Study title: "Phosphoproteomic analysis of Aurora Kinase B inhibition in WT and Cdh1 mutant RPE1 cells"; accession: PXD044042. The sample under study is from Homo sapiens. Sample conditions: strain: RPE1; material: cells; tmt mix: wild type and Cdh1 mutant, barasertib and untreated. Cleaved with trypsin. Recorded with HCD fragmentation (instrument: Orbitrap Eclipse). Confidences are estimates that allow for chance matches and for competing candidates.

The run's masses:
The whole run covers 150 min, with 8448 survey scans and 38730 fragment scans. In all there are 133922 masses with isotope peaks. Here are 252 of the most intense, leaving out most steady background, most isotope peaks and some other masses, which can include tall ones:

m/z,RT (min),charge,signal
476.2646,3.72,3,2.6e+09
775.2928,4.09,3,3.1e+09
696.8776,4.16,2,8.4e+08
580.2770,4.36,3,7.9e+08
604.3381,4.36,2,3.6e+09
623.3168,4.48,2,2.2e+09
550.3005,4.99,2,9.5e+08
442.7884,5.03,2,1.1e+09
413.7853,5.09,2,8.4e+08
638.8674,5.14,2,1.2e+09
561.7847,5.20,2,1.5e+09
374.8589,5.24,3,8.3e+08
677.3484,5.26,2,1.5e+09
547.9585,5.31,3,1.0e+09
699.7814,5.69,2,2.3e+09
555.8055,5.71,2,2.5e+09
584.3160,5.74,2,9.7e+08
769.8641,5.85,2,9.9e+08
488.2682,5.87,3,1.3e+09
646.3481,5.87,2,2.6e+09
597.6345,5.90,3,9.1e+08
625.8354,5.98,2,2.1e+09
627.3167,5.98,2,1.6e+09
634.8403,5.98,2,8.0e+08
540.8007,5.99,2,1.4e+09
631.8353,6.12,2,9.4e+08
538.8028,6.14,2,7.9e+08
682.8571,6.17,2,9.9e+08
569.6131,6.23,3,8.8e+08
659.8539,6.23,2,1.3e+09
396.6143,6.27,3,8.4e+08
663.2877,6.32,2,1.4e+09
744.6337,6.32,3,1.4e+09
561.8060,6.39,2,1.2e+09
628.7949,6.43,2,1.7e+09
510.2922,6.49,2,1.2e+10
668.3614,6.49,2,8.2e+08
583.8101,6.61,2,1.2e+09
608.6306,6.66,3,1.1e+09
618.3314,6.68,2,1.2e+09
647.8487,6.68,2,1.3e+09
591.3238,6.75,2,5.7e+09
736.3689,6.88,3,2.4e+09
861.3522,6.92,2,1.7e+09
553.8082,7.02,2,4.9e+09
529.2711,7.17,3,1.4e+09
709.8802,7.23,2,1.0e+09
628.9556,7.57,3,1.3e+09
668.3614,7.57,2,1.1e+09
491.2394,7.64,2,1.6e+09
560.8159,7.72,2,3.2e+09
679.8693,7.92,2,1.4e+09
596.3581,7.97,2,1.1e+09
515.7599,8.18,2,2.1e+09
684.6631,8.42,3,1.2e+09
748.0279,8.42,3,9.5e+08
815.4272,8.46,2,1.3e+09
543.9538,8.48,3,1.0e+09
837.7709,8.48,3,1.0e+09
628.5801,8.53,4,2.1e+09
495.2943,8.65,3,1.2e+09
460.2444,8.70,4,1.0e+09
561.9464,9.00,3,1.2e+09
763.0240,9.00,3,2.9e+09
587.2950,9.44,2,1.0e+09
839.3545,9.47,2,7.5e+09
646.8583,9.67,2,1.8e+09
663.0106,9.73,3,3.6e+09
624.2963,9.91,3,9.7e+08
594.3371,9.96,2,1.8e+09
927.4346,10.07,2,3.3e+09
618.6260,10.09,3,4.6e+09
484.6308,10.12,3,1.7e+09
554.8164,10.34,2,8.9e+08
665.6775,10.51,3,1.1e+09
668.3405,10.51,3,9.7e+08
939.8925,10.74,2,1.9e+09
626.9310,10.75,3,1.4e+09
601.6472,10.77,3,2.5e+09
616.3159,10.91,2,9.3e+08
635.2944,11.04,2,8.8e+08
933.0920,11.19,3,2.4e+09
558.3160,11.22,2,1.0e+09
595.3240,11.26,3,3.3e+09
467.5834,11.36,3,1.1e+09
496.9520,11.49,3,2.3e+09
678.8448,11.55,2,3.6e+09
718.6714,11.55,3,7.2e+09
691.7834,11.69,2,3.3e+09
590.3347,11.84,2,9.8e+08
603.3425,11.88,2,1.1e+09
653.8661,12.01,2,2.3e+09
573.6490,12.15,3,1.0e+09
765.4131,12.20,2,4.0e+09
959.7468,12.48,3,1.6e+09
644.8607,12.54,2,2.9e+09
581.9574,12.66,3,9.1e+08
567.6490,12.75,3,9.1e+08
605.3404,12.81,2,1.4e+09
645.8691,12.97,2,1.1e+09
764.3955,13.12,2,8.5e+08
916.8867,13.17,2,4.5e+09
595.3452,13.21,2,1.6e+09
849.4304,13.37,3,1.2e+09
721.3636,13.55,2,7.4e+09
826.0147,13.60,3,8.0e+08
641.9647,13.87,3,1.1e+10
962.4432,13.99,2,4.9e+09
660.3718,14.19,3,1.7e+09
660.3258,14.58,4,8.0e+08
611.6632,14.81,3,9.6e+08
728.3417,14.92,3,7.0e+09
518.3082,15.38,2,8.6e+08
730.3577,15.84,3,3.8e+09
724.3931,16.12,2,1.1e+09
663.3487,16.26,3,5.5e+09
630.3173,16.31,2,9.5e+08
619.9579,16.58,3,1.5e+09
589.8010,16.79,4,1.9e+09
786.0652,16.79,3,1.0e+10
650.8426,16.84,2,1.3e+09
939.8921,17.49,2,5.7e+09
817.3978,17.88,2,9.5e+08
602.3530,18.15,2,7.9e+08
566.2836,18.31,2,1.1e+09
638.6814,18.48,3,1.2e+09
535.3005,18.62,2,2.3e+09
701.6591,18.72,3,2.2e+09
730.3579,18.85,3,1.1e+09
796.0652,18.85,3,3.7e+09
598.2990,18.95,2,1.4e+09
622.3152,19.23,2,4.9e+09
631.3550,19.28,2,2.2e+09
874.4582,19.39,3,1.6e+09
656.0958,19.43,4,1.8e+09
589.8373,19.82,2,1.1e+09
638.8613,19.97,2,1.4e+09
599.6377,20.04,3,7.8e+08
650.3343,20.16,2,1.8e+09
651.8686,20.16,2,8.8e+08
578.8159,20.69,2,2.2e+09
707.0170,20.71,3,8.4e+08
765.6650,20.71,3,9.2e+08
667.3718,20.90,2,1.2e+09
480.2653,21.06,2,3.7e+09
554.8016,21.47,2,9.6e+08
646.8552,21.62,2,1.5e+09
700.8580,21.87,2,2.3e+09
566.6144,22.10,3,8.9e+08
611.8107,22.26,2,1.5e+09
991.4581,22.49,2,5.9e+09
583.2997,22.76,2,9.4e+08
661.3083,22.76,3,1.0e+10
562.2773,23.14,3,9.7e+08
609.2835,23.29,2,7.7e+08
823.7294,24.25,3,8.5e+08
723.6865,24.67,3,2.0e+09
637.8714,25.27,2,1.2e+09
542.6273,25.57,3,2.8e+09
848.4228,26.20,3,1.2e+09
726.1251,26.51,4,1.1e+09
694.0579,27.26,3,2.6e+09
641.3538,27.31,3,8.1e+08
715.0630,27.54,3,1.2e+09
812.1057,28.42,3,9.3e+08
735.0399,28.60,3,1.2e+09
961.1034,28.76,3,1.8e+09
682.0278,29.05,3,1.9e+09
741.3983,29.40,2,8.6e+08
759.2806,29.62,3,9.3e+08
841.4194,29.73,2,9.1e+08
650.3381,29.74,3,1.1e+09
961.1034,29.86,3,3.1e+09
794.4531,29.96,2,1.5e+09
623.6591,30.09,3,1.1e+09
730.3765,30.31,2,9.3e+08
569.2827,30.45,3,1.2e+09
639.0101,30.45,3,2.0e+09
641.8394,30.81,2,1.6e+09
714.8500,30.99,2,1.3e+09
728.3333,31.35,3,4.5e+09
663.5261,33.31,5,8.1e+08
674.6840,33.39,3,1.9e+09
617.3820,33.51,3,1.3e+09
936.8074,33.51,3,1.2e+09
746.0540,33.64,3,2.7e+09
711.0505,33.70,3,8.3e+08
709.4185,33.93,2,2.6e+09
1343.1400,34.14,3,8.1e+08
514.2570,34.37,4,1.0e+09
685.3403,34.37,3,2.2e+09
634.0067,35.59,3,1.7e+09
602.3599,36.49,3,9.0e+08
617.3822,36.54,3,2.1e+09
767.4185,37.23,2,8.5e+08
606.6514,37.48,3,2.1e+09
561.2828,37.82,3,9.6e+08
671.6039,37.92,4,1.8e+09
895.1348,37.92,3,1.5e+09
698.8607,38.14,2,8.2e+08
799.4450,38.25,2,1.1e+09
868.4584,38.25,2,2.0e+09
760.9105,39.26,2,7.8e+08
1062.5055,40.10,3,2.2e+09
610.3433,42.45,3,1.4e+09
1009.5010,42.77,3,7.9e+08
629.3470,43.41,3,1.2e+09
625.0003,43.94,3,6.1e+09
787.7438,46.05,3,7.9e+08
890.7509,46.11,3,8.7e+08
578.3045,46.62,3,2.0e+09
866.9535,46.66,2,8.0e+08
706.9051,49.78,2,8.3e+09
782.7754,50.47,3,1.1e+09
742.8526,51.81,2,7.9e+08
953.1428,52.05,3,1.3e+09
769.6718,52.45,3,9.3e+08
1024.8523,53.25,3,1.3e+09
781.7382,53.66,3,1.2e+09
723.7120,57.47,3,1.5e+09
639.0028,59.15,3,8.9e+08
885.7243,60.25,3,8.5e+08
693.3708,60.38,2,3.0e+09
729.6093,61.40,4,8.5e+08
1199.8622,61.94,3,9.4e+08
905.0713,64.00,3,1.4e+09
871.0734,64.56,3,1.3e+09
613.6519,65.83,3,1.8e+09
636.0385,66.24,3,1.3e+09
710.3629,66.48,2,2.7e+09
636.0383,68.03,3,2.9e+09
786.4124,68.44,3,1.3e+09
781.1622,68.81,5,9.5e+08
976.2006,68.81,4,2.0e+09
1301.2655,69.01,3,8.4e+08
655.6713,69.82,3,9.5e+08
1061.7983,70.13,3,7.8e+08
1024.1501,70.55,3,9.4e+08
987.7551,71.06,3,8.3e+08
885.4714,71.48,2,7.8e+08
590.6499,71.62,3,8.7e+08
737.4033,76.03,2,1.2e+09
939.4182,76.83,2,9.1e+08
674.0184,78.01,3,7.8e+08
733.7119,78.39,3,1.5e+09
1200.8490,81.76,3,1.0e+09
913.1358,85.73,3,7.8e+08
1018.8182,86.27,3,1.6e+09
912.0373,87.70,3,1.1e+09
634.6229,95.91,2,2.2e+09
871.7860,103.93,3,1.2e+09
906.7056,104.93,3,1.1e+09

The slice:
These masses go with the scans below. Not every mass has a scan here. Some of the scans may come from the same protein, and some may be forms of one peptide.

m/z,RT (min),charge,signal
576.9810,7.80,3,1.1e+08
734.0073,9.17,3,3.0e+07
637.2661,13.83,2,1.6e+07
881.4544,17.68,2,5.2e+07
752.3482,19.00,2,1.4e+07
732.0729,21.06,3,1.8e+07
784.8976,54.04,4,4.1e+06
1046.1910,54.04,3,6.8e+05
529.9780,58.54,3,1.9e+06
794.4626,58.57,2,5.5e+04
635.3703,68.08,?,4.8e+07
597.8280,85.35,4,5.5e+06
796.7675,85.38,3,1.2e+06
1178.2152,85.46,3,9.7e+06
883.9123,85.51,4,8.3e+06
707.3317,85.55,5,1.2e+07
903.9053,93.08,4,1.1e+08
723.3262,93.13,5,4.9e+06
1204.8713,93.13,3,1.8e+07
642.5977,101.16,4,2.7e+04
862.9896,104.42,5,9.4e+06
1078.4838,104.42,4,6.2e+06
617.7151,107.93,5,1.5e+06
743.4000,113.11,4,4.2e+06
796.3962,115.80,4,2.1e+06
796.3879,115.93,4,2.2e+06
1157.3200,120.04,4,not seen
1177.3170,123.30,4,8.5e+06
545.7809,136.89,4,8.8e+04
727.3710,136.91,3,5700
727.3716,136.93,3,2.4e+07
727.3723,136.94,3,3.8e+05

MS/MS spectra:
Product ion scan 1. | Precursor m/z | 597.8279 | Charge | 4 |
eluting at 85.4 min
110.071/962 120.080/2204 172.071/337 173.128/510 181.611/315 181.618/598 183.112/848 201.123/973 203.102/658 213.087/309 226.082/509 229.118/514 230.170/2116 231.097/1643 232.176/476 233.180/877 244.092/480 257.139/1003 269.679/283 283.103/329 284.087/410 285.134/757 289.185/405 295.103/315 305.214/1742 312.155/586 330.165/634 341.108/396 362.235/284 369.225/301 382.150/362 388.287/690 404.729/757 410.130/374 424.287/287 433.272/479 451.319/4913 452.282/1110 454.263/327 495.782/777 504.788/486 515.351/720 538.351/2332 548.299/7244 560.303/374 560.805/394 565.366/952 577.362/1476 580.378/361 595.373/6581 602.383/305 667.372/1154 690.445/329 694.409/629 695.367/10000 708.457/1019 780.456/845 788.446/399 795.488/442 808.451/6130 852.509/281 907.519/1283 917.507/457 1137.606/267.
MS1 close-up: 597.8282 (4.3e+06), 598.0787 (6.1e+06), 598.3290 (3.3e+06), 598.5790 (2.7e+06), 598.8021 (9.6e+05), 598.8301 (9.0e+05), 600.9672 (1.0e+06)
Matched peaks: y1 +K(tmtpro) at 451.319 | y2 +S at 538.351 | y2(2+) at 269.679 | y3 +G at 595.373 | y4 +L at 708.457 | y5 +S at 795.488 | y6 +G at 852.509 | b1 +(tmtpro)-G at 362.235 | b2 +A at 433.272 | b3 +D at 548.299 | b4 +F at 695.367 | b5 +L at 808.451 | b6 +V at 907.519 | b8 +TE at 1137.606 | y3-18 at 577.362 | y3-18(2+) at 289.185 | y4-18 at 690.445 | a4 at 667.372 | a5 at 780.456 | internal-NG at 172.071 | internal-VT-28 at 173.128 | internal-VT-18 at 183.112 | internal-VT at 201.123 | internal-TE-28 at 203.102 | internal-TE-18 at 213.087 | internal-EN-18 at 226.082 | internal-EV at 229.118 | internal-TE at 231.097 | internal-EN at 244.092 | internal-VTE-18 at 312.155 | internal-VTE at 330.165 | immonium F at 120.080 | cleaved tag at 305.214
Top candidate: (tmtpro)-GADFLVTEVENGGSLGSK(tmtpro)
Assignment confidence: 99%

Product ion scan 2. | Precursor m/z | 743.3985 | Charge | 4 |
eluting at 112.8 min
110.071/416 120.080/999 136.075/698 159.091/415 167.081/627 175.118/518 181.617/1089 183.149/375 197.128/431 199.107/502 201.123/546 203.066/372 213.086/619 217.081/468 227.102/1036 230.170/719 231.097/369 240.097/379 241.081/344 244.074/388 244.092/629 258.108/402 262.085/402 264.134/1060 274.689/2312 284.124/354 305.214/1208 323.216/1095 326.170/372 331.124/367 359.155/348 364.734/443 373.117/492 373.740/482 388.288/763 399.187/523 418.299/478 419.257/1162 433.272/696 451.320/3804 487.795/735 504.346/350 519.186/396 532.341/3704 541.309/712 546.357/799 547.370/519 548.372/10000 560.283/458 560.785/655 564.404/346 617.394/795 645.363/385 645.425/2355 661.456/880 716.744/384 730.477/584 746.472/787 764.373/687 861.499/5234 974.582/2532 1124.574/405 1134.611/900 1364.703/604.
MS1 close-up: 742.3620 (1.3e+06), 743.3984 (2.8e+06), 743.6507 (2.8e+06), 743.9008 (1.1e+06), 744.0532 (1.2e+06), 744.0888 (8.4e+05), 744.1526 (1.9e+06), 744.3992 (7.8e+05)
Matched peaks: y1 +K(tmtpro) at 451.320 | y2 +P at 548.372 | y2(2+) at 274.689 | y3 +L at 661.456 | b1 +(tmtpro)-N at 419.257 | b2 +L at 532.341 | b3 +I at 645.425 | b4 +T at 746.472 | b5 +D at 861.499 | b6 +I at 974.582 | b7 +C(cam) at 1134.611 | b9 +TE at 1364.703 | a2 at 504.346 | internal-LS at 201.123 | internal-SD at 203.066 | internal-TE-18 at 213.086 | internal-TD at 217.081 | internal-TE at 231.097 | internal-EQ-18 at 240.097 | internal-C(cam)T-18 at 244.074 | internal-DQ at 244.092 | internal-EQ at 258.108 | internal-C(cam)T at 262.085 | internal-SDQ at 331.124 | internal-TEQ at 359.155 | internal-C(cam)TEQ at 519.186 | cleaved tag at 305.214
Top candidate: (tmtpro)-NLITDIC(cam)TEQC(cam)TLSDQLLPK(tmtpro)
Assignment confidence: 99%

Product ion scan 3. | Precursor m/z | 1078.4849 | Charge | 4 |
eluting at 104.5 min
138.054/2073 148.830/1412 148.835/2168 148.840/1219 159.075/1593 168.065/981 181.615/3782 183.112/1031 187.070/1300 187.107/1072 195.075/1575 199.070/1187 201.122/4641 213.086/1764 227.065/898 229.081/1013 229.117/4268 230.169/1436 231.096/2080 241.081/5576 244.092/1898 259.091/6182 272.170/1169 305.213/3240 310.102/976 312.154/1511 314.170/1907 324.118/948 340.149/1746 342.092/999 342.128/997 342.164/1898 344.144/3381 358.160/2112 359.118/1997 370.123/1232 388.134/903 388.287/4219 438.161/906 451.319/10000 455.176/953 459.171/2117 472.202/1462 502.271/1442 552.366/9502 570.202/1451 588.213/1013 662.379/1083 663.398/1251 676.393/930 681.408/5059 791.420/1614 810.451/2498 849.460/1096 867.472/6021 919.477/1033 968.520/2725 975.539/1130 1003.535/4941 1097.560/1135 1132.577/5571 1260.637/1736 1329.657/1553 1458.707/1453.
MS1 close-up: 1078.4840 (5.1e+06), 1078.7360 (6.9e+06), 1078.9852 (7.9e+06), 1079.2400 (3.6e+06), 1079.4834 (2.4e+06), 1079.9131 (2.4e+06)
Matched peaks: y1 +K(tmtpro) at 451.319 | y2 +T at 552.366 | y3 +E at 681.408 | y4 +E at 810.451 | y5 +G at 867.472 | y6 +T at 968.520 | y7 +E at 1097.560 | b2 +(ac)-AD at 229.081 | b3 +I at 342.164 | b6 +DNK(tmtpro) at 1003.535 | b6(2+) at 502.271 | b7 +E at 1132.577 | b8 +Q at 1260.637 | y3-18 at 663.398 | y5-18 at 849.460 | b9-98 at 1329.657 | b10-98 at 1458.707 | a3 at 314.170 | a6 at 975.539 | internal-TG at 159.075 | internal-GE at 187.070 | internal-DI-28 at 201.122 | internal-ET-18 at 213.086 | internal-DI at 229.117 | internal-ET at 231.096 | internal-EE-18 at 241.081 | internal-DQ at 244.092 | internal-EE at 259.091 | internal-ELD-18 at 340.149 | internal-DID at 344.144 | internal-ELD at 358.160 | internal-DQD at 359.118 | internal-EEE-18 at 370.123 | internal-EEE at 388.134 | internal-DLDD at 459.171 | internal-LDQD at 472.202 | internal-DNK(tmtpro) at 662.379 | internal-NK(tmtpro)E at 676.393 | internal-DNK(tmtpro)E at 791.420 | cleaved tag at 305.213
Top candidate: (ac)-ADIDNK(tmtpro)EQS(ph)ELDQDLDDVEEVEEEETGEETK(tmtpro)
Assignment confidence: 90%

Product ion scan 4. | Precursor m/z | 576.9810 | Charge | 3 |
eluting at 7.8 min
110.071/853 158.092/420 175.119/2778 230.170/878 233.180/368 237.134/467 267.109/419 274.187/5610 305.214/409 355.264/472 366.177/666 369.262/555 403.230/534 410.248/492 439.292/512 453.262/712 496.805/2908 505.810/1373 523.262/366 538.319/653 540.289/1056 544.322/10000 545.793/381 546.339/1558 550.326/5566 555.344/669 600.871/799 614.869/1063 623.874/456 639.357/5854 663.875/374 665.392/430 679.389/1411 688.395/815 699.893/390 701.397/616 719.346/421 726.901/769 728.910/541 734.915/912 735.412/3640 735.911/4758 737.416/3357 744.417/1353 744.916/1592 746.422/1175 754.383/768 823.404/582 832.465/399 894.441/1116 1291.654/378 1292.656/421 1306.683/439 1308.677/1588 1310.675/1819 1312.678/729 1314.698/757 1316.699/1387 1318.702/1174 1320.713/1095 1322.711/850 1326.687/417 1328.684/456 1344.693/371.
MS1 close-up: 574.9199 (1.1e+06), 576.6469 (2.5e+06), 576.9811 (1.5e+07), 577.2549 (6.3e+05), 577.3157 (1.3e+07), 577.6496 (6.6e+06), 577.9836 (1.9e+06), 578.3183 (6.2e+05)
Matched peaks: y1 +R at 175.119 | y2 +V at 274.187 | y3 +E at 403.230 | y4 +H at 540.289 | y5 +V at 639.357 | y6 +D at 754.383 | b1(2+) +(tmtpro)-K(tmtpro) at 369.262 | b4(2+) +AS(ph)D at 545.793 | y1-17 at 158.092 | y4-17 at 523.262 | y7-98 at 823.404 | y8-98 at 894.441 | b3-98(2+) at 439.292 | b4-98(2+) at 496.805 | b5-98(2+) at 546.339 | b6-98(2+) at 614.869 | b7-98(2+) at 679.389 | p-98(3+) at 544.322 | internal-VH at 237.134 | internal-HE at 267.109 | internal-VHE at 366.177 | immonium H at 110.071 | cleaved tag at 305.214
Top candidate: (tmtpro)-K(tmtpro)AS(ph)DVHEVR
Assignment confidence: 99%

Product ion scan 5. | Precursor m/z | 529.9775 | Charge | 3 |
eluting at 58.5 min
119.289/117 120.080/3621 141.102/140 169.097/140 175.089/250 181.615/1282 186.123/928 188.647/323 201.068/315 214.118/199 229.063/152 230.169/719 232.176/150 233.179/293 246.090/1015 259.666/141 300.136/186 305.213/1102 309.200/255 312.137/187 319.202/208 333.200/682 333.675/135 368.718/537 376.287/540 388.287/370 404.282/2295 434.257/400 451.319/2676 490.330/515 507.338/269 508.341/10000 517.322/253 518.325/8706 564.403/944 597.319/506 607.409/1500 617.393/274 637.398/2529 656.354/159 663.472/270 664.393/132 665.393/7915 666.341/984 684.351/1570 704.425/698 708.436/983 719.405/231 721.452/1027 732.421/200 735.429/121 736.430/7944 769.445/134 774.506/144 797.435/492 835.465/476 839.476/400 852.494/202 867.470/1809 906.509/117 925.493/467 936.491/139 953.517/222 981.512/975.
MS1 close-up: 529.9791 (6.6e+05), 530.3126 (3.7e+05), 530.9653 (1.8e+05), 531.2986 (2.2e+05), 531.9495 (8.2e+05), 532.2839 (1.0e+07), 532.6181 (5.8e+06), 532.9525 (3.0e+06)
Matched peaks: y1 +K(tmtpro) at 451.319 | y2 +G at 508.341 | y3 +V at 607.409 | y4 +N at 721.452 | y5 +M at 852.494 | b1 +(tmtpro)-V at 404.282 | b2 +N at 518.325 | b3 +F at 665.393 | b4 +A at 736.430 | b5 +M at 867.470 | b6 +N at 981.512 | y4-17 at 704.425 | y5-17 at 835.465 | y6-17 at 906.509 | b4-17 at 719.405 | a1 at 376.287 | a2 at 490.330 | a3 at 637.398 | a4 at 708.436 | a5 at 839.476 | a6 at 953.517 | internal-NV-28 at 186.123 | internal-NV at 214.118 | internal-MN at 246.090 | immonium F at 120.080 | cleaved tag at 305.213
Top candidate: (tmtpro)-VNFAMNVGK(tmtpro)
Assignment confidence: 99%

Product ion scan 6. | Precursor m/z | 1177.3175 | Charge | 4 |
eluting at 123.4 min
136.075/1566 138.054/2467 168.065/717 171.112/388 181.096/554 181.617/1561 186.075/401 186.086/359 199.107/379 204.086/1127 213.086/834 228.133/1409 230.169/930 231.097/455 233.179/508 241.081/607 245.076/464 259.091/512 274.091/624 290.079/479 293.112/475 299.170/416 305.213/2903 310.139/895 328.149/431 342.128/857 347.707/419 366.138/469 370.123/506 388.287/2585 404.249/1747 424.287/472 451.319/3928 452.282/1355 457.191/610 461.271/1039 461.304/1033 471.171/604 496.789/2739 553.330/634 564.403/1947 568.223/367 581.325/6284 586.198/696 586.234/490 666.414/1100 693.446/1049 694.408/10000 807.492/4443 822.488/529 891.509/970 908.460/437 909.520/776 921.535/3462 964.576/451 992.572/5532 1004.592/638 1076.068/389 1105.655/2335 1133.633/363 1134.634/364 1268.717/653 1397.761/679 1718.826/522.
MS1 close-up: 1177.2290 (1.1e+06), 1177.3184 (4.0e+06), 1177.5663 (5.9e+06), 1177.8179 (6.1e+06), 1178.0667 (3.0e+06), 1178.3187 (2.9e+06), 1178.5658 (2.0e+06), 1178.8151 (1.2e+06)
Matched peaks: y1 +K(tmtpro) at 451.319 | y2 +L at 564.403 | y3 +E at 693.446 | y4 +E at 822.488 | b1 +(tmtpro)-F at 452.282 | b2 +E at 581.325 | b3 +I at 694.408 | b4 +I at 807.492 | b5 +N at 921.535 | b6 +A at 992.572 | b7 +I at 1105.655 | b8 +Y at 1268.717 | b9 +E at 1397.761 | y5-98 at 891.509 | y6-98 at 1004.592 | y7-98 at 1133.633 | y12-98 at 1718.826 | y13-98(2+) at 1076.068 | a1 at 424.287 | a2 at 553.330 | a3 at 666.414 | a6 at 964.576 | internal-PT-28 at 171.112 | internal-PT-18 at 181.096 | internal-NA at 186.086 | internal-PT at 199.107 | internal-PD at 213.086 | internal-IN at 228.133 | internal-TE at 231.097 | internal-EE-18 at 241.081 | internal-DE at 245.076 | internal-EE at 259.091 | internal-EC(cam) at 290.079 | internal-YE at 293.112 | internal-INA at 299.170 | internal-EPT-18 at 310.139 | internal-EPT at 328.149 | internal-PDE at 342.128 | internal-EPTE at 457.191 | internal-PDEE at 471.171 | internal-PDEED at 586.198 | internal-PTEEE at 586.234 | internal-C(cam)EWK(tmtpro) at 908.460 | immonium Y at 136.075 | cleaved tag at 305.213 | y7-98+i at 1134.634
Top candidate: (tmtpro)-FEIINAIYEPTEEEC(cam)EWK(tmtpro)PDEEDEIS(ph)EELK(tmtpro)
Assignment confidence: 98%

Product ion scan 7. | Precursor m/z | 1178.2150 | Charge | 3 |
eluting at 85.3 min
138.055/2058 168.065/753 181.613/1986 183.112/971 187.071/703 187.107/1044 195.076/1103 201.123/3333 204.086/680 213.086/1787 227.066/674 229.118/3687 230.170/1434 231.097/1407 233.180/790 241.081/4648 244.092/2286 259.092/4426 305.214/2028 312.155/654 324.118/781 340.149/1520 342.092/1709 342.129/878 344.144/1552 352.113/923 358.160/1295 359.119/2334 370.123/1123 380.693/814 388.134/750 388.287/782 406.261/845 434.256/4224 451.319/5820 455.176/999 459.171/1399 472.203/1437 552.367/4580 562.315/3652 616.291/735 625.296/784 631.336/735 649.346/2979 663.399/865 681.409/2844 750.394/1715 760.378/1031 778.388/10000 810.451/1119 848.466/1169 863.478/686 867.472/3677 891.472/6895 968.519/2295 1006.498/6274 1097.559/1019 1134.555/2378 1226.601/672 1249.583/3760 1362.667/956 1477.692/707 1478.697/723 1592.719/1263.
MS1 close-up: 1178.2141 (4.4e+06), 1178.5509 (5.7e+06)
Compared with scan 3, this peptide measures about 778.29 Da lighter. Recurring here: scan 3's y1, y2, y3, y4, y5, y6 and y7.
Matched peaks: y1 +K(tmtpro) at 451.319 | y2 +T at 552.367 | y3 +E at 681.409 | y4 +E at 810.451 | y5 +G at 867.472 | y6 +T at 968.519 | y7 +E at 1097.559 | y8 +E at 1226.601 | b1 +(tmtpro)-E at 434.256 | b2 +Q at 562.315 | b3 +S at 649.346 | b4 +E at 778.388 | b5 +L at 891.472 | b6 +D at 1006.498 | b7 +Q at 1134.555 | b8 +D at 1249.583 | b9 +L at 1362.667 | b10 +D at 1477.692 | b11 +D at 1592.719 | y3-18 at 663.399 | b3-18 at 631.336 | b4-18 at 760.378 | a1 at 406.261 | a4 at 750.394 | a5 at 863.478 | internal-GE at 187.071 | internal-LD-28 at 201.123 | internal-ET-18 at 213.086 | internal-LD at 229.118 | internal-ET at 231.097 | internal-EE-18 at 241.081 | internal-DQ at 244.092 | internal-EE at 259.092 | internal-ELD-18 at 340.149 | internal-DLD at 344.144 | internal-ELD at 358.160 | internal-DQD at 359.119 | internal-EEE-18 at 370.123 | internal-EEE at 388.134 | internal-DLDD at 459.171 | internal-LDQD at 472.203 | cleaved tag at 305.214 | b10+i at 1478.697
Top candidate: (tmtpro)-EQSELDQDLDDVEEVEEEETGEETK(tmtpro)
Assignment confidence: 99%

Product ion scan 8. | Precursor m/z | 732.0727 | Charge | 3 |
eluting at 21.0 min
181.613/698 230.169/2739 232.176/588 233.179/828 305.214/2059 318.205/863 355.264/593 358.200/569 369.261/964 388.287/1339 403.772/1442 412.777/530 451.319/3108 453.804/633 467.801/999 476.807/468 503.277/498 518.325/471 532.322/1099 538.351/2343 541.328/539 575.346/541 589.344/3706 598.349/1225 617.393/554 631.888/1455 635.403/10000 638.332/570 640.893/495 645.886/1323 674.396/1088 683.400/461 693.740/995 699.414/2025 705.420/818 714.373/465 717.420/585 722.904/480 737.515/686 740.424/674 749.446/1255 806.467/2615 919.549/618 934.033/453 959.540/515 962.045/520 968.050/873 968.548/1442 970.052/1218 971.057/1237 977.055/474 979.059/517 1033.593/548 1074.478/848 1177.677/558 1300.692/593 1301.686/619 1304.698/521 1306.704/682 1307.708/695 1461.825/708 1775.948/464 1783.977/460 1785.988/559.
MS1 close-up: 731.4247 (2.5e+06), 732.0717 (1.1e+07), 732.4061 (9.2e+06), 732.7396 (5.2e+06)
Matched peaks: y1 +K(tmtpro) at 451.319 | y2 +S at 538.351 | y3 +P at 635.403 | y3(2+) at 318.205 | y4 +N at 749.446 | y5 +G at 806.467 | y6 +L at 919.549 | y7 +N at 1033.593 | b1 +(tmtpro)-K(tmtpro) at 737.515 | b1(2+) at 369.261 | b5(2+) at 638.332 | y3-18 at 617.393 | b2-98(2+) at 403.772 | b3-98(2+) at 467.801 | b4-98(2+) at 532.322 | b5-98 at 1177.677 | b5-98(2+) at 589.344 | b6-98(2+) at 645.886 | b7-98(2+) at 674.396 | b7-18(2+) at 714.373 | b8-98 at 1461.825 | p-98(3+) at 699.414 | cleaved tag at 305.214
Top candidate: (tmtpro)-K(tmtpro)S(ph)QENLGNPSK(tmtpro)
Assignment confidence: 99%

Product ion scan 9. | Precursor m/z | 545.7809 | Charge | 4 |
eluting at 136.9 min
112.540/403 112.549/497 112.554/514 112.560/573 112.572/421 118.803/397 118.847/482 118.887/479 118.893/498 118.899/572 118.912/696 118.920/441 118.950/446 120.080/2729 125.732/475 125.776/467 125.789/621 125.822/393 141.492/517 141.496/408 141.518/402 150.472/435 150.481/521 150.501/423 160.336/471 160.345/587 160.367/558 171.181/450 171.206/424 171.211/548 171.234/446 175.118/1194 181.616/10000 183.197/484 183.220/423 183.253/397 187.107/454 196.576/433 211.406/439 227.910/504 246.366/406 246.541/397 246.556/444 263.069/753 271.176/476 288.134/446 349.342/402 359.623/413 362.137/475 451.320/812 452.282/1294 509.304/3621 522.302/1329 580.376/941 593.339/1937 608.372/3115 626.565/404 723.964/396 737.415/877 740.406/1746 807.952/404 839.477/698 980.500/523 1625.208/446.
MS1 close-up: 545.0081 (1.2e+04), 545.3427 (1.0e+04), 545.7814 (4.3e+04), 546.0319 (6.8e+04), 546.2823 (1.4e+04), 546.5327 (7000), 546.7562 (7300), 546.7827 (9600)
Matched peaks: y1 +R at 175.118 | y4 +SFI at 522.302 | y5 +A at 593.339 | y6 +F at 740.406 | y7 +V at 839.477 | b1 +(tmtpro)-F at 452.282 | b2 +G at 509.304 | b3 +V at 608.372 | b4 +E at 737.415 | b6 +QD at 980.500 | y2-17 at 271.176 | a3 at 580.376 | internal-VDM(ox) at 362.137 | immonium F at 120.080
Top candidate: (tmtpro)-FGVEQDVDM(ox)VFASFIR
Assignment confidence: 99%

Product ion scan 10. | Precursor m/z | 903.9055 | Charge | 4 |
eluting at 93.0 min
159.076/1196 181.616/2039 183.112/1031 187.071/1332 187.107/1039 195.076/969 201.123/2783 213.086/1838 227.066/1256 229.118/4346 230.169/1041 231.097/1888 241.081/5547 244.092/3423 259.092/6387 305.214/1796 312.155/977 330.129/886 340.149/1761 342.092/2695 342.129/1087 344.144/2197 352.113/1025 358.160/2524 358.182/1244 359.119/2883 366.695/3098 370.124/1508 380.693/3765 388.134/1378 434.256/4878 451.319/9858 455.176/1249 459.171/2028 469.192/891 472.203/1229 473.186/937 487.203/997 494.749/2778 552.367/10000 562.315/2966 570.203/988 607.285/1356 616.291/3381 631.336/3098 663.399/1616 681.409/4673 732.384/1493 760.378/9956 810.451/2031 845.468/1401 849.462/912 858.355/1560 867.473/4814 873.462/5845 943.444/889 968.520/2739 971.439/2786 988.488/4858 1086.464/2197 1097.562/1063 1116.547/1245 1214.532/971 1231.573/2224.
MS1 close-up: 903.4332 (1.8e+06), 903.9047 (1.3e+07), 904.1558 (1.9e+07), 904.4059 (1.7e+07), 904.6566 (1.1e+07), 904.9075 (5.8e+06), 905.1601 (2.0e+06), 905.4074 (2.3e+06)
Compared with scan 7, the neutral mass is about 79.97 Da heavier. Shared peaks include scan 7's b2, y1, y2, y3, y4, y5, y6 and y7. Moved by the same mass: scan 7's b4 to 858.355, b5 to 971.439, b6 to 1086.464, b7 to 1214.532.
Matched peaks: y1 +K(tmtpro) at 451.319 | y2 +T at 552.367 | y3 +E at 681.409 | y4 +E at 810.451 | y5 +G at 867.473 | y6 +T at 968.520 | y7 +E at 1097.562 | b1 +(tmtpro)-E at 434.256 | b2 +Q at 562.315 | b4 +S(ph)E at 858.355 | b5 +L at 971.439 | b6 +D at 1086.464 | b7 +Q at 1214.532 | y3-18 at 663.399 | y5-18 at 849.462 | b3-98 at 631.336 | b4-98 at 760.378 | b5-98 at 873.462 | b6-98 at 988.488 | b7-98 at 1116.547 | b8-98 at 1231.573 | a5 at 943.444 | internal-TG at 159.076 | internal-GE at 187.071 | internal-LD-28 at 201.123 | internal-ET-18 at 213.086 | internal-LD at 229.118 | internal-ET at 231.097 | internal-EE-18 at 241.081 | internal-DQ at 244.092 | internal-EE at 259.092 | internal-DDV at 330.129 | internal-ELD-18 at 340.149 | internal-DLD at 344.144 | internal-ELD at 358.160 | internal-DQD at 359.119 | internal-EEE-18 at 370.124 | internal-EEE at 388.134 | internal-DLDD at 459.171 | internal-LDQD at 472.203 | internal-DVEE at 473.186 | internal-EEVE at 487.203 | cleaved tag at 305.214
Top candidate: (tmtpro)-EQS(ph)ELDQDLDDVEEVEEEETGEETK(tmtpro)
Assignment confidence: 99%

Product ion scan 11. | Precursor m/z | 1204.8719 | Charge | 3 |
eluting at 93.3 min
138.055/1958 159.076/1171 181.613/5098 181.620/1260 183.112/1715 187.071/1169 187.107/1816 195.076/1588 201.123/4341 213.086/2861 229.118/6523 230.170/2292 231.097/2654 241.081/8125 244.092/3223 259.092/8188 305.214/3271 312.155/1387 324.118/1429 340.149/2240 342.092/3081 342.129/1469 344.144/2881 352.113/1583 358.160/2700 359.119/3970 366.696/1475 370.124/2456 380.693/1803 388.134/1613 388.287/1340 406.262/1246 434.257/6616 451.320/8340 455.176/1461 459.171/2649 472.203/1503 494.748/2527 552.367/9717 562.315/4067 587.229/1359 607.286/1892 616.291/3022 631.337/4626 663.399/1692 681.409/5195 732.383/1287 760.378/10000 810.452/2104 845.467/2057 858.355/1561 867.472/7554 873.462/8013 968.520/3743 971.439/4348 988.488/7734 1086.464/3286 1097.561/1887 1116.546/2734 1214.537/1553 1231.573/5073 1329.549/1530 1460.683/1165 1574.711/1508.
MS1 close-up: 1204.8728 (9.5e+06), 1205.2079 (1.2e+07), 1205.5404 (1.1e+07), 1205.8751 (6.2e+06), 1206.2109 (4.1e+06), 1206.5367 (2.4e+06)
The same neutral mass as scan 10, in a different charge state and at about the same time. The peaks in common include that scan's b6, y1, y2, y3, y4, y5, y6 and y7.
Matched peaks: y1 +K(tmtpro) at 451.320 | y2 +T at 552.367 | y3 +E at 681.409 | y4 +E at 810.452 | y5 +G at 867.472 | y6 +T at 968.520 | y7 +E at 1097.561 | b1 +(tmtpro)-E at 434.257 | b2 +Q at 562.315 | b4 +S(ph)E at 858.355 | b5 +L at 971.439 | b6 +D at 1086.464 | b8 +QD at 1329.549 | y3-18 at 663.399 | b3-98 at 631.337 | b4-98 at 760.378 | b5-98 at 873.462 | b6-98 at 988.488 | b7-98 at 1116.546 | b8-98 at 1231.573 | b11-98 at 1574.711 | a1 at 406.262 | internal-TG at 159.076 | internal-GE at 187.071 | internal-LD-28 at 201.123 | internal-ET-18 at 213.086 | internal-LD at 229.118 | internal-ET at 231.097 | internal-EE-18 at 241.081 | internal-DQ at 244.092 | internal-EE at 259.092 | internal-ELD-18 at 340.149 | internal-DLD at 344.144 | internal-ELD at 358.160 | internal-DQD at 359.119 | internal-EEE-18 at 370.124 | internal-EEE at 388.134 | internal-DLDD at 459.171 | internal-LDQD at 472.203 | cleaved tag at 305.214
Top candidate: (tmtpro)-EQS(ph)ELDQDLDDVEEVEEEETGEETK(tmtpro)
Assignment confidence: 99%

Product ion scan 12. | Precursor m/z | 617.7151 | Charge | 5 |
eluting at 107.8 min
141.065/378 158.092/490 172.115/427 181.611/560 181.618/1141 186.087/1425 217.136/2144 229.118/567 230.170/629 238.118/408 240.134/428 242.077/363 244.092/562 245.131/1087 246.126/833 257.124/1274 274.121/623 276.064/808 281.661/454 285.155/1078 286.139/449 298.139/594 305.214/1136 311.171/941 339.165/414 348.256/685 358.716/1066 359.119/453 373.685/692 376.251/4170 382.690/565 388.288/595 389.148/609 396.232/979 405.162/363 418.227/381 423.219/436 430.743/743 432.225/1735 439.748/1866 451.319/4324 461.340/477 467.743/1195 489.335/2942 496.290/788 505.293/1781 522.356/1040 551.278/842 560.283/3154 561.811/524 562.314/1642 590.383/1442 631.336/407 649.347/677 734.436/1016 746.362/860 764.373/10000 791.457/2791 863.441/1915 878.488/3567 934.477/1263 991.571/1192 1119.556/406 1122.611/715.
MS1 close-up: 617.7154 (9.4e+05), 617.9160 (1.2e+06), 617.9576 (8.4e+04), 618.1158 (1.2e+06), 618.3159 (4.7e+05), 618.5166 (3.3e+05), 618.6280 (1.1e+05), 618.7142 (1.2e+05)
Matched peaks: y1 +K(tmtpro) at 451.319 | y2 +A at 522.356 | y4 +ET(-h2o) at 734.436 | y5 +G at 791.457 | y5(2+) at 396.232 | y6 +S at 878.488 | y6(2+) at 439.748 | y7 +L at 991.571 | y7(2+) at 496.290 | y8 +M at 1122.611 | y8(2+) at 561.811 | b1 +(tmtpro)-A at 376.251 | b2 +E at 505.293 | b3 +G at 562.314 | b4 +S at 649.347 | b5 +D at 764.373 | b6 +V at 863.441 | b7 +A at 934.477 | b9 +NA at 1119.556 | y4-18(2+) at 358.716 | y6-18(2+) at 430.743 | b4-18 at 631.336 | b5-18 at 746.362 | a1 at 348.256 | internal-AN-28 at 158.092 | internal-AN at 186.087 | internal-IM-28 at 217.136 | internal-LD at 229.118 | internal-DGA at 244.092 | internal-IM at 245.131 | internal-C(cam)I-28 at 246.126 | internal-ANA at 257.124 | internal-C(cam)I at 274.121 | internal-DC(cam) at 276.064 | internal-VAN at 285.155 | internal-DVA at 286.139 | internal-DGAD at 359.119 | internal-DC(cam)I at 389.148 | internal-C(cam)IM at 405.162 | cleaved tag at 305.214
Top candidate: (tmtpro)-AEGSDVANAVLDGADC(cam)IMLSGET(-h2o)AK(tmtpro)
Assignment confidence: 60%
Next best: (tmtpro)-AEGSDVANAVLDGADC(cam)IMLSGE(-h2o)TAK(tmtpro) [25%]
Localization is not certain.

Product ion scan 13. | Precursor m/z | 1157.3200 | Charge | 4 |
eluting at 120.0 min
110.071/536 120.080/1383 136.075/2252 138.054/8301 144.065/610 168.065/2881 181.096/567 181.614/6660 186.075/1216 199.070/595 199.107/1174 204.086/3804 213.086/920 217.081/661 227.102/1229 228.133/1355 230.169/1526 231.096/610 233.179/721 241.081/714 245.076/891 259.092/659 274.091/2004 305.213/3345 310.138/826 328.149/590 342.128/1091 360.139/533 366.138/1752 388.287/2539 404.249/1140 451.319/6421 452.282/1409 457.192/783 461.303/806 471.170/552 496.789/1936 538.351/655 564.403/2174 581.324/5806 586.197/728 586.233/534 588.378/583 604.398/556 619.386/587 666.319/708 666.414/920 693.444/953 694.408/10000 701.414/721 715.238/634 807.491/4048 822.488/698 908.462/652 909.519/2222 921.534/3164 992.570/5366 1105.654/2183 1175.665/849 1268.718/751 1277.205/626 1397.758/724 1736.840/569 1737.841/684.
Relative to scan 6, this peptide measures about 79.99 Da lighter. Shared peaks include scan 6's b6, b7, b8, b9, y1, y2, y3 and y4.
Matched peaks: y1 +K(tmtpro) at 451.319 | y2 +L at 564.403 | y3 +E at 693.444 | y4 +E at 822.488 | y5 +S at 909.519 | y12 at 1736.840 | b1 +(tmtpro)-F at 452.282 | b2 +E at 581.324 | b3 +I at 694.408 | b4 +I at 807.491 | b5 +N at 921.534 | b6 +A at 992.570 | b7 +I at 1105.654 | b8 +Y at 1268.718 | b9 +E at 1397.758 | a3 at 666.414 | internal-PT-18 at 181.096 | internal-SE-18 at 199.070 | internal-PT at 199.107 | internal-PD at 213.086 | internal-SE at 217.081 | internal-EP at 227.102 | internal-IN at 228.133 | internal-TE at 231.096 | internal-EE-18 at 241.081 | internal-DE at 245.076 | internal-EE at 259.092 | internal-EPT-18 at 310.138 | internal-EPT at 328.149 | internal-PDE at 342.128 | internal-TEE at 360.139 | internal-EPTE at 457.192 | internal-PDEE at 471.170 | internal-PDEED at 586.197 | internal-PTEEE at 586.233 | internal-WK(tmtpro) at 619.386 | internal-PDEEDE at 715.238 | internal-C(cam)EWK(tmtpro) at 908.462 | immonium F at 120.080 | immonium Y at 136.075 | cleaved tag at 305.213 | y12+i at 1737.841
Top candidate: (tmtpro)-FEIINAIYEPTEEEC(cam)EWK(tmtpro)PDEEDEISEELK(tmtpro)
Assignment confidence: 99%

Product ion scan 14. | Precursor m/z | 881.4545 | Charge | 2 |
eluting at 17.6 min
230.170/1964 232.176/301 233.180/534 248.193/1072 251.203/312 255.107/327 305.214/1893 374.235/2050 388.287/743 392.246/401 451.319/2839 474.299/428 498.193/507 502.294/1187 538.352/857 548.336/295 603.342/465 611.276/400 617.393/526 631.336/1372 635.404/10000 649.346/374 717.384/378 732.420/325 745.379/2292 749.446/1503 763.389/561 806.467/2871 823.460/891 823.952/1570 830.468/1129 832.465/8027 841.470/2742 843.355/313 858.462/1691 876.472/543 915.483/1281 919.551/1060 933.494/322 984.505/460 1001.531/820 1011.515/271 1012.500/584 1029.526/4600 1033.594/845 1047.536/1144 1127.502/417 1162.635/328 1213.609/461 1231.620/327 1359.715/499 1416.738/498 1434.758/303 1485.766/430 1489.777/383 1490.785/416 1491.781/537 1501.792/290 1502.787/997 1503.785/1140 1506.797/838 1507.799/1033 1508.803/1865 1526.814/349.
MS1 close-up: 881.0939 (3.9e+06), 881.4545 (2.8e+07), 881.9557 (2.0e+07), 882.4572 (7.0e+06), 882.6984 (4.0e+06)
Compared with scan 8, the neutral mass is about 432.30 Da lighter. Recurring here: scan 8's y1, y2, y3, y4, y5, y6 and y7.
Matched peaks: y1 +K(tmtpro) at 451.319 | y2 +S at 538.352 | y3 +P at 635.404 | y4 +N at 749.446 | y5 +G at 806.467 | y6 +L at 919.551 | y7 +N at 1033.594 | y8 +E at 1162.635 | b4 at 843.355 | b7 +LGN at 1127.502 | y3-18 at 617.393 | y4-17 at 732.420 | b2-98 at 502.294 | b3-98 at 631.336 | b4-98 at 745.379 | b5-98 at 858.462 | b6-98 at 915.483 | b7-98 at 1029.526 | b9-98 at 1213.609 | p-98(2+) at 832.465 | cleaved tag at 305.214
Top candidate: (tmtpro)-S(ph)QENLGNPSK(tmtpro)
Assignment confidence: 99%

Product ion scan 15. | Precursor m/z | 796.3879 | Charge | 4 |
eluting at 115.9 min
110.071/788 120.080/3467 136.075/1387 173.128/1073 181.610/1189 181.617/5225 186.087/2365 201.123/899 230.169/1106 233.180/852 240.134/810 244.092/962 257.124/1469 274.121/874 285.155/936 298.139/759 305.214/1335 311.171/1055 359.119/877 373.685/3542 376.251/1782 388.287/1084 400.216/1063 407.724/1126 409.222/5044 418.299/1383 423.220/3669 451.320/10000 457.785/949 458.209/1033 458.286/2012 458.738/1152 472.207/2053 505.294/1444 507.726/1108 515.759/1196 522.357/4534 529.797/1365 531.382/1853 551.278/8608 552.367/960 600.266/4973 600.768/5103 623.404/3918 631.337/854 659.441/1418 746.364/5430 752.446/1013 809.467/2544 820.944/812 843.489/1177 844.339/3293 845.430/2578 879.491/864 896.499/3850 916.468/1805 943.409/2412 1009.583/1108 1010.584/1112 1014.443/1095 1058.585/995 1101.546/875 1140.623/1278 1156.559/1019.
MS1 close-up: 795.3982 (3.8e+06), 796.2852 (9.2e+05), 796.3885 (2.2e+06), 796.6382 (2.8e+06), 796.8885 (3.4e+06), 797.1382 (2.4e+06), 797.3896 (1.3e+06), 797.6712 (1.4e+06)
Matched peaks: y1 +K(tmtpro) at 451.320 | y2 +A at 522.357 | y3 +T at 623.404 | y4 +E at 752.446 | y5 +G at 809.467 | y6 +S at 896.499 | y7 +L at 1009.583 | y8 +M at 1140.623 | b1 +(tmtpro)-A at 376.251 | b2 +E at 505.294 | b5 +GS(ph)D at 844.339 | b6 +V at 943.409 | b7 +A at 1014.443 | b4-98 at 631.337 | b5-98 at 746.364 | b6-98 at 845.430 | b7-98 at 916.468 | b9-98 at 1101.546 | internal-DGA at 244.092 | internal-ANA at 257.124 | internal-VAN at 285.155 | internal-DGAD at 359.119 | cleaved tag at 305.214 | y7+i at 1010.584
Top candidate: (tmtpro)-AEGS(ph)DVANAVLDGADC(cam)IMLSGETAK(tmtpro)
Assignment confidence: 99%

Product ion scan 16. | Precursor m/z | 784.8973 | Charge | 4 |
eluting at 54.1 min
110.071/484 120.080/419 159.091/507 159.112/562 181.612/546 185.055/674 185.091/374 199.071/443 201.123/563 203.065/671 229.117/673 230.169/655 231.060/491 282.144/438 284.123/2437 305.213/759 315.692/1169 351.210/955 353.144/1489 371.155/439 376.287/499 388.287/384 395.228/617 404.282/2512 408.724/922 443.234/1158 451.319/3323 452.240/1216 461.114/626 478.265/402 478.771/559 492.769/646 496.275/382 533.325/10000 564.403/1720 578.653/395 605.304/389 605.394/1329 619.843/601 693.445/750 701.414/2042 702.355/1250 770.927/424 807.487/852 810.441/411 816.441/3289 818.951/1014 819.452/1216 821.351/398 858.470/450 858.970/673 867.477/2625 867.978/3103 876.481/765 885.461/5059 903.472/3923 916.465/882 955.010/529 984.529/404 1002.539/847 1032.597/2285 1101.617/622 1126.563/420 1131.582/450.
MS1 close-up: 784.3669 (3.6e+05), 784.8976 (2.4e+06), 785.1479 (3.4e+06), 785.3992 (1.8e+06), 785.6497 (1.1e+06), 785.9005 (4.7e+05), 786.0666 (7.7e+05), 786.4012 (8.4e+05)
Matched peaks: y1 +K(tmtpro) at 451.319 | y2 +L at 564.403 | y3 +E at 693.445 | y4 +N at 807.487 | y6 +PQ at 1032.597 | y13(2+) at 916.465 | b1 +(tmtpro)-V at 404.282 | b2 +E at 533.325 | b4 +PA at 701.414 | b5 +D at 816.441 | b6 +S at 903.472 | b7 +V at 1002.539 | b8 +E at 1131.582 | y7-98 at 1101.617 | y8-98(2+) at 619.843 | y12-98(2+) at 818.951 | y13-98(2+) at 867.477 | b6-18 at 885.461 | b7-18 at 984.529 | a1 at 376.287 | internal-DS-18 at 185.055 | internal-SP at 185.091 | internal-SI at 201.123 | internal-DS at 203.065 | internal-VE at 229.117 | internal-SPP at 282.144 | internal-PAD at 284.123 | internal-PADS at 371.155 | internal-PPSI at 395.228 | internal-PPSIT at 496.275 | immonium H at 110.071 | cleaved tag at 305.213 | y12-98(2+)+i at 819.452 | y13-98(2+)+i at 867.978
Top candidate: (tmtpro)-VEPADSVESSPPSITHS(ph)PQNELK(tmtpro)
Assignment confidence: 98%

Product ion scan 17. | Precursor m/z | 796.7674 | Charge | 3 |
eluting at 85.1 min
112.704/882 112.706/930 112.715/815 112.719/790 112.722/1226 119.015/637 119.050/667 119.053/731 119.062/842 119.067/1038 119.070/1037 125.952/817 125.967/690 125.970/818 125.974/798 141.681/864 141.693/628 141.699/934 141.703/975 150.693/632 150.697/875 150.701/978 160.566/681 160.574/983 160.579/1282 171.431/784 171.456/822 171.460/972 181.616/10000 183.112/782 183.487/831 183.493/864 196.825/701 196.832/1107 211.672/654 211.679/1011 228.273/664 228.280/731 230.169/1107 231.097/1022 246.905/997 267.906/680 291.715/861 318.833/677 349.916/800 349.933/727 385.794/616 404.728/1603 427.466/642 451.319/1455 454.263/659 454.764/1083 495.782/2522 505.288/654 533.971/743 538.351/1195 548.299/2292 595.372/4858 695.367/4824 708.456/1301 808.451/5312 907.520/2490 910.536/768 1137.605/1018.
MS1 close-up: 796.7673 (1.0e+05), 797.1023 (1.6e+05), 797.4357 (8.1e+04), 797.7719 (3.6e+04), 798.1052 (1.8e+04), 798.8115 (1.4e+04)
The same neutral mass as scan 1, at another charge and at about the same time. Shared peaks include scan 1's b4, b5, b6, b8, y1, y2, y3 and y4.
Matched peaks: y1 +K(tmtpro) at 451.319 | y2 +S at 538.351 | y3 +G at 595.372 | y4 +L at 708.456 | b3 +(tmtpro)-GAD at 548.299 | b4 +F at 695.367 | b5 +L at 808.451 | b6 +V at 907.520 | b8 +TE at 1137.605
Top candidate: (tmtpro)-GADFLVTEVENGGSLGSK(tmtpro)
Assignment confidence: 99%

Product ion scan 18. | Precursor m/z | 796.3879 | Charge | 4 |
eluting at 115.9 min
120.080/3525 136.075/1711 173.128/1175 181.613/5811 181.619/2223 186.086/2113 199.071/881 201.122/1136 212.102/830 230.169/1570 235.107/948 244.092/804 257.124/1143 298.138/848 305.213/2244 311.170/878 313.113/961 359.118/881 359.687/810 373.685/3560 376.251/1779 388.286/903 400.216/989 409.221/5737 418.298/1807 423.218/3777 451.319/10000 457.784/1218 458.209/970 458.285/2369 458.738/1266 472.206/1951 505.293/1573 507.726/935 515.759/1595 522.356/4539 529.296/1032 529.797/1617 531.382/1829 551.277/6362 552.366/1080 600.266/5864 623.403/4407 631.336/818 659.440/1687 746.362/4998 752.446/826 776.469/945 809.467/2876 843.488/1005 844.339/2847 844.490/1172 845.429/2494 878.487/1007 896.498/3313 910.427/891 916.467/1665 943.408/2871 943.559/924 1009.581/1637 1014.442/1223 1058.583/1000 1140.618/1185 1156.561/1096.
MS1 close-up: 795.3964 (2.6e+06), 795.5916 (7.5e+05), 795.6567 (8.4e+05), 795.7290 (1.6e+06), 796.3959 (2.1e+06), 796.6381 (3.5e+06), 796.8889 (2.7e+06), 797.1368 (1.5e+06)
The same precursor as scan 15 and at about the same time. Recurring here: scan 15's y1, y2, y3, y4, y5, y6, y7 and y8.
Matched peaks: y1 +K(tmtpro) at 451.319 | y2 +A at 522.356 | y3 +T at 623.403 | y4 +E at 752.446 | y5 +G at 809.467 | y6 +S at 896.498 | y7 +L at 1009.581 | y8 +M at 1140.618 | b1 +(tmtpro)-A at 376.251 | b2 +E at 505.293 | b5 +GS(ph)D at 844.339 | b6 +V at 943.408 | b7 +A at 1014.442 | y6-18 at 878.487 | b4-98 at 631.336 | b5-98 at 746.362 | b6-98 at 845.429 | b7-98 at 916.467 | internal-DGA at 244.092 | internal-ANA at 257.124 | internal-DGAD at 359.118 | cleaved tag at 305.213
Top candidate: (tmtpro)-AEGS(ph)DVANAVLDGADC(cam)IMLSGETAK(tmtpro)
Assignment confidence: 99%

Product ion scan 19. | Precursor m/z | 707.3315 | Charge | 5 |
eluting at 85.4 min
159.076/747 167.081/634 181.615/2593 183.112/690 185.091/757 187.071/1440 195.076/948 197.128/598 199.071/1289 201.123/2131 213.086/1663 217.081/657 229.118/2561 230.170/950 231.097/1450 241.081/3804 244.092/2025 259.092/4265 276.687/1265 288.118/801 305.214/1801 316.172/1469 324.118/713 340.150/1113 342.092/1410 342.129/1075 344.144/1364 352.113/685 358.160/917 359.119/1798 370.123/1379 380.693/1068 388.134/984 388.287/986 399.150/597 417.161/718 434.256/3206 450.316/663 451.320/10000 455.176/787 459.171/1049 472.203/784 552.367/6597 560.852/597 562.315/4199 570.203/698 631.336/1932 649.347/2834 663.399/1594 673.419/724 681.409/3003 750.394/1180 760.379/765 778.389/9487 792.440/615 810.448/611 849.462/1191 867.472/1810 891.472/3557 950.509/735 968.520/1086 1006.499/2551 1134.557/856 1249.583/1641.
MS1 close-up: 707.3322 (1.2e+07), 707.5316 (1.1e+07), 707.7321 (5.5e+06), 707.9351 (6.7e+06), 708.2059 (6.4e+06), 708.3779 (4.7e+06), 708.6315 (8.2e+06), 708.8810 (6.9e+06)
The same neutral mass as scan 7, in a different charge state and at about the same time. Recurring here: that scan's b7, b8, y1, y2, y3, y4, y5 and y6.
Matched peaks: y1 +K(tmtpro) at 451.320 | y2 +T at 552.367 | y2(2+) at 276.687 | y3 +E at 681.409 | y4 +E at 810.448 | y5 +G at 867.472 | y6 +T at 968.520 | b1 +(tmtpro)-E at 434.256 | b2 +Q at 562.315 | b3 +S at 649.347 | b4 +E at 778.389 | b5 +L at 891.472 | b6 +D at 1006.499 | b7 +Q at 1134.557 | b8 +D at 1249.583 | y3-18 at 663.399 | y4-18 at 792.440 | y5-18 at 849.462 | y6-18 at 950.509 | b3-18 at 631.336 | b4-18 at 760.379 | a4 at 750.394 | internal-TG at 159.076 | internal-GE at 187.071 | internal-SE-18 at 199.071 | internal-LD-28 at 201.123 | internal-ET-18 at 213.086 | internal-SE at 217.081 | internal-LD at 229.118 | internal-ET at 231.097 | internal-EE-18 at 241.081 | internal-DQ at 244.092 | internal-EE at 259.092 | internal-ETG at 288.118 | internal-ELD-18 at 340.150 | internal-DLD at 344.144 | internal-ELD at 358.160 | internal-DQD at 359.119 | internal-EEE-18 at 370.123 | internal-EEE at 388.134 | internal-EETG at 417.161 | internal-DLDD at 459.171 | internal-LDQD at 472.203 | cleaved tag at 305.214
Top candidate: (tmtpro)-EQSELDQDLDDVEEVEEEETGEETK(tmtpro)
Assignment confidence: 99%

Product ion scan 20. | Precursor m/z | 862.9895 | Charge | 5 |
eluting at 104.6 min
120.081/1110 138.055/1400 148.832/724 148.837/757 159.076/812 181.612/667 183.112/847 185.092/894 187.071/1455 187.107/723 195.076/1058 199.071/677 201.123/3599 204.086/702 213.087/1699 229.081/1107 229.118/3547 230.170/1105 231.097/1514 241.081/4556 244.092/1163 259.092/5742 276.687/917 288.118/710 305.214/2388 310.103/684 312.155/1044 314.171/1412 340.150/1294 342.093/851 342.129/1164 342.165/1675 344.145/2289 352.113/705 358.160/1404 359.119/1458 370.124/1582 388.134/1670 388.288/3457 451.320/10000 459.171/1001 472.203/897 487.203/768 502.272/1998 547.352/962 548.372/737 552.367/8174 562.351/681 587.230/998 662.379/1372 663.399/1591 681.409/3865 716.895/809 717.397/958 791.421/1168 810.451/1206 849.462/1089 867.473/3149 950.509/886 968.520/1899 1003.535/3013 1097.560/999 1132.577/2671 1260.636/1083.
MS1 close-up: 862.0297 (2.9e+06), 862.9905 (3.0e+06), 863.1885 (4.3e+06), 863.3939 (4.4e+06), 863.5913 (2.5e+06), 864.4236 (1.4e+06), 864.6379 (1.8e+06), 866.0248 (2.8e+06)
The same neutral mass as scan 3, at another charge and at about the same time. The peaks in common include that scan's b8, y1, y2, y3, y4, y5, y6 and y7.
Matched peaks: y1 +K(tmtpro) at 451.320 | y2 +T at 552.367 | y2(2+) at 276.687 | y3 +E at 681.409 | y4 +E at 810.451 | y5 +G at 867.473 | y6 +T at 968.520 | y7 +E at 1097.560 | b2 +(ac)-AD at 229.081 | b3 +I at 342.165 | b6 +DNK(tmtpro) at 1003.535 | b6(2+) at 502.272 | b7 +E at 1132.577 | b8 +Q at 1260.636 | y3-18 at 663.399 | y5-18 at 849.462 | y6-18 at 950.509 | a3 at 314.171 | internal-TG at 159.076 | internal-GE at 187.071 | internal-DI-28 at 201.123 | internal-ET-18 at 213.087 | internal-DI at 229.118 | internal-ET at 231.097 | internal-EE-18 at 241.081 | internal-DQ at 244.092 | internal-EE at 259.092 | internal-ETG at 288.118 | internal-ELD-18 at 340.150 | internal-DID at 344.145 | internal-ELD at 358.160 | internal-DQD at 359.119 | internal-EEE-18 at 370.124 | internal-EEE at 388.134 | internal-DLDD at 459.171 | internal-LDQD at 472.203 | internal-EEVE at 487.203 | internal-NK(tmtpro) at 547.352 | internal-K(tmtpro)E at 562.351 | internal-DNK(tmtpro) at 662.379 | internal-DNK(tmtpro)E at 791.421 | cleaved tag at 305.214
Top candidate: (ac)-ADIDNK(tmtpro)EQS(ph)ELDQDLDDVEEVEEEETGEETK(tmtpro)
Assignment confidence: 90%

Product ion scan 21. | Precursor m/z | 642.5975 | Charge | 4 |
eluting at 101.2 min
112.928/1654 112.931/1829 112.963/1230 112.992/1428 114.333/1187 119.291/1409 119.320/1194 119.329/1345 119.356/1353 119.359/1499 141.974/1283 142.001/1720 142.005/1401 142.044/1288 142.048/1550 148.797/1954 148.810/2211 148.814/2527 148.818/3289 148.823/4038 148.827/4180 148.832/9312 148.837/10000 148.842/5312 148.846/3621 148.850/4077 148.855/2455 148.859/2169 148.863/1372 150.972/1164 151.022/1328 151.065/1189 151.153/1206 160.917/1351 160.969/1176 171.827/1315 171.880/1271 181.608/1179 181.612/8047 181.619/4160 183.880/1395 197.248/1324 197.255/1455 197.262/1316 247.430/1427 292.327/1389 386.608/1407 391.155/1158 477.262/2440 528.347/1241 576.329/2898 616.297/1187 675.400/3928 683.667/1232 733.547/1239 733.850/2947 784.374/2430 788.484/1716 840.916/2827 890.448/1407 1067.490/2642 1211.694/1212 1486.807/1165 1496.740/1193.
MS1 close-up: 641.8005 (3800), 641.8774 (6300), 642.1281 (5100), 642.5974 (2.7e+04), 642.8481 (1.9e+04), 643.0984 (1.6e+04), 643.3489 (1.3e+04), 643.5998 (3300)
Matched peaks: y10 at 1067.490 | y13(2+) +GWR at 733.850 | y14(2+) +T at 784.374 | y15(2+) +L at 840.916 | y16(2+) +V at 890.448 | b2 +(tmtpro)-GD at 477.262 | b3 +V at 576.329 | b4 +V at 675.400 | b5 +I at 788.484
Top candidate: (tmtpro)-GDVVIVLTGWRPGSGFTNTMR
Assignment confidence: 90%

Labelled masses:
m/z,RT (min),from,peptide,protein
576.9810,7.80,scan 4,(tmtpro)-K(tmtpro)AS(ph)DVHEVR,PKM
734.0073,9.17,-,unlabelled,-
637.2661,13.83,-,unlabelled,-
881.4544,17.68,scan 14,(tmtpro)-S(ph)QENLGNPSK(tmtpro),FAM234A
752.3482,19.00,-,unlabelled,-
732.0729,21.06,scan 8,(tmtpro)-K(tmtpro)S(ph)QENLGNPSK(tmtpro),FAM234A
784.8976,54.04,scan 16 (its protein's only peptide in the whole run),(tmtpro)-VEPADSVESSPPSITHS(ph)PQNELK(tmtpro),ZNF800 (rests on one peptide)
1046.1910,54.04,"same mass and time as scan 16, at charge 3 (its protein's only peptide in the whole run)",(tmtpro)-VEPADSVESSPPSITHS(ph)PQNELK(tmtpro),ZNF800 (rests on one peptide)
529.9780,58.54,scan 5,(tmtpro)-VNFAMNVGK(tmtpro),PKM
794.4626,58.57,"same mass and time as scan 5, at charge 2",(tmtpro)-VNFAMNVGK(tmtpro),PKM
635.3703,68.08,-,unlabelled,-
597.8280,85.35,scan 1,(tmtpro)-GADFLVTEVENGGSLGSK(tmtpro),PKM
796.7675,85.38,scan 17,(tmtpro)-GADFLVTEVENGGSLGSK(tmtpro),PKM
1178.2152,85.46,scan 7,(tmtpro)-EQSELDQDLDDVEEVEEEETGEETK(tmtpro),NAP1L1
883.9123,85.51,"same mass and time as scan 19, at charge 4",(tmtpro)-EQSELDQDLDDVEEVEEEETGEETK(tmtpro),NAP1L1
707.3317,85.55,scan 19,(tmtpro)-EQSELDQDLDDVEEVEEEETGEETK(tmtpro),NAP1L1
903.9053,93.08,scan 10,(tmtpro)-EQS(ph)ELDQDLDDVEEVEEEETGEETK(tmtpro),NAP1L1
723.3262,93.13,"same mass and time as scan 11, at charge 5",(tmtpro)-EQS(ph)ELDQDLDDVEEVEEEETGEETK(tmtpro),NAP1L1
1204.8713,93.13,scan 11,(tmtpro)-EQS(ph)ELDQDLDDVEEVEEEETGEETK(tmtpro),NAP1L1
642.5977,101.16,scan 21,(tmtpro)-GDVVIVLTGWRPGSGFTNTMR,PKM
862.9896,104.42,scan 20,(ac)-ADIDNK(tmtpro)EQS(ph)ELDQDLDDVEEVEEEETGEETK(tmtpro),NAP1L1
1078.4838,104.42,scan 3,(ac)-ADIDNK(tmtpro)EQS(ph)ELDQDLDDVEEVEEEETGEETK(tmtpro),NAP1L1
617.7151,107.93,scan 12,(tmtpro)-AEGSDVANAVLDGADC(cam)IMLSGET(-h2o)AK(tmtpro) (site uncertain),PKM
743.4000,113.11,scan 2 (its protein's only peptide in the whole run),(tmtpro)-NLITDIC(cam)TEQC(cam)TLSDQLLPK(tmtpro),NCKAP1 (rests on one peptide)
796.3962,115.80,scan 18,(tmtpro)-AEGS(ph)DVANAVLDGADC(cam)IMLSGETAK(tmtpro),PKM
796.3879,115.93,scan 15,(tmtpro)-AEGS(ph)DVANAVLDGADC(cam)IMLSGETAK(tmtpro),PKM
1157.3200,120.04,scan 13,(tmtpro)-FEIINAIYEPTEEEC(cam)EWK(tmtpro)PDEEDEISEELK(tmtpro),NAP1L1
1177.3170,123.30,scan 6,(tmtpro)-FEIINAIYEPTEEEC(cam)EWK(tmtpro)PDEEDEIS(ph)EELK(tmtpro),NAP1L1
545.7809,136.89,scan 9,(tmtpro)-FGVEQDVDM(ox)VFASFIR,PKM
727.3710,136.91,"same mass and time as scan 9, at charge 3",(tmtpro)-FGVEQDVDM(ox)VFASFIR,PKM
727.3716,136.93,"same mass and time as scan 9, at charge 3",(tmtpro)-FGVEQDVDM(ox)VFASFIR,PKM
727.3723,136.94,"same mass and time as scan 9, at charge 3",(tmtpro)-FGVEQDVDM(ox)VFASFIR,PKM

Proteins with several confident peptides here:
- Scans 1, 4, 5, 9, 12, 15, 17, 18 and 21: 6 peptides of Pyruvate kinase PKM (PKM, P14618). These scans cover residues 189-206, 231-255, 343-367, 490-498 and 506-526 of its 531 residues.
- Scans 3, 6, 7, 10, 11, 13, 19 and 20: 3 peptides of Nucleosome assembly protein 1-like 1 (NAP1L1, P55209). These scans cover residues 2-32 and 118-147 of its 391 residues.
- Scans 8 and 14: 2 peptides of Protein FAM234A (FAM234A, Q9H0X4). These scans cover residues 20-30 of its 552 residues.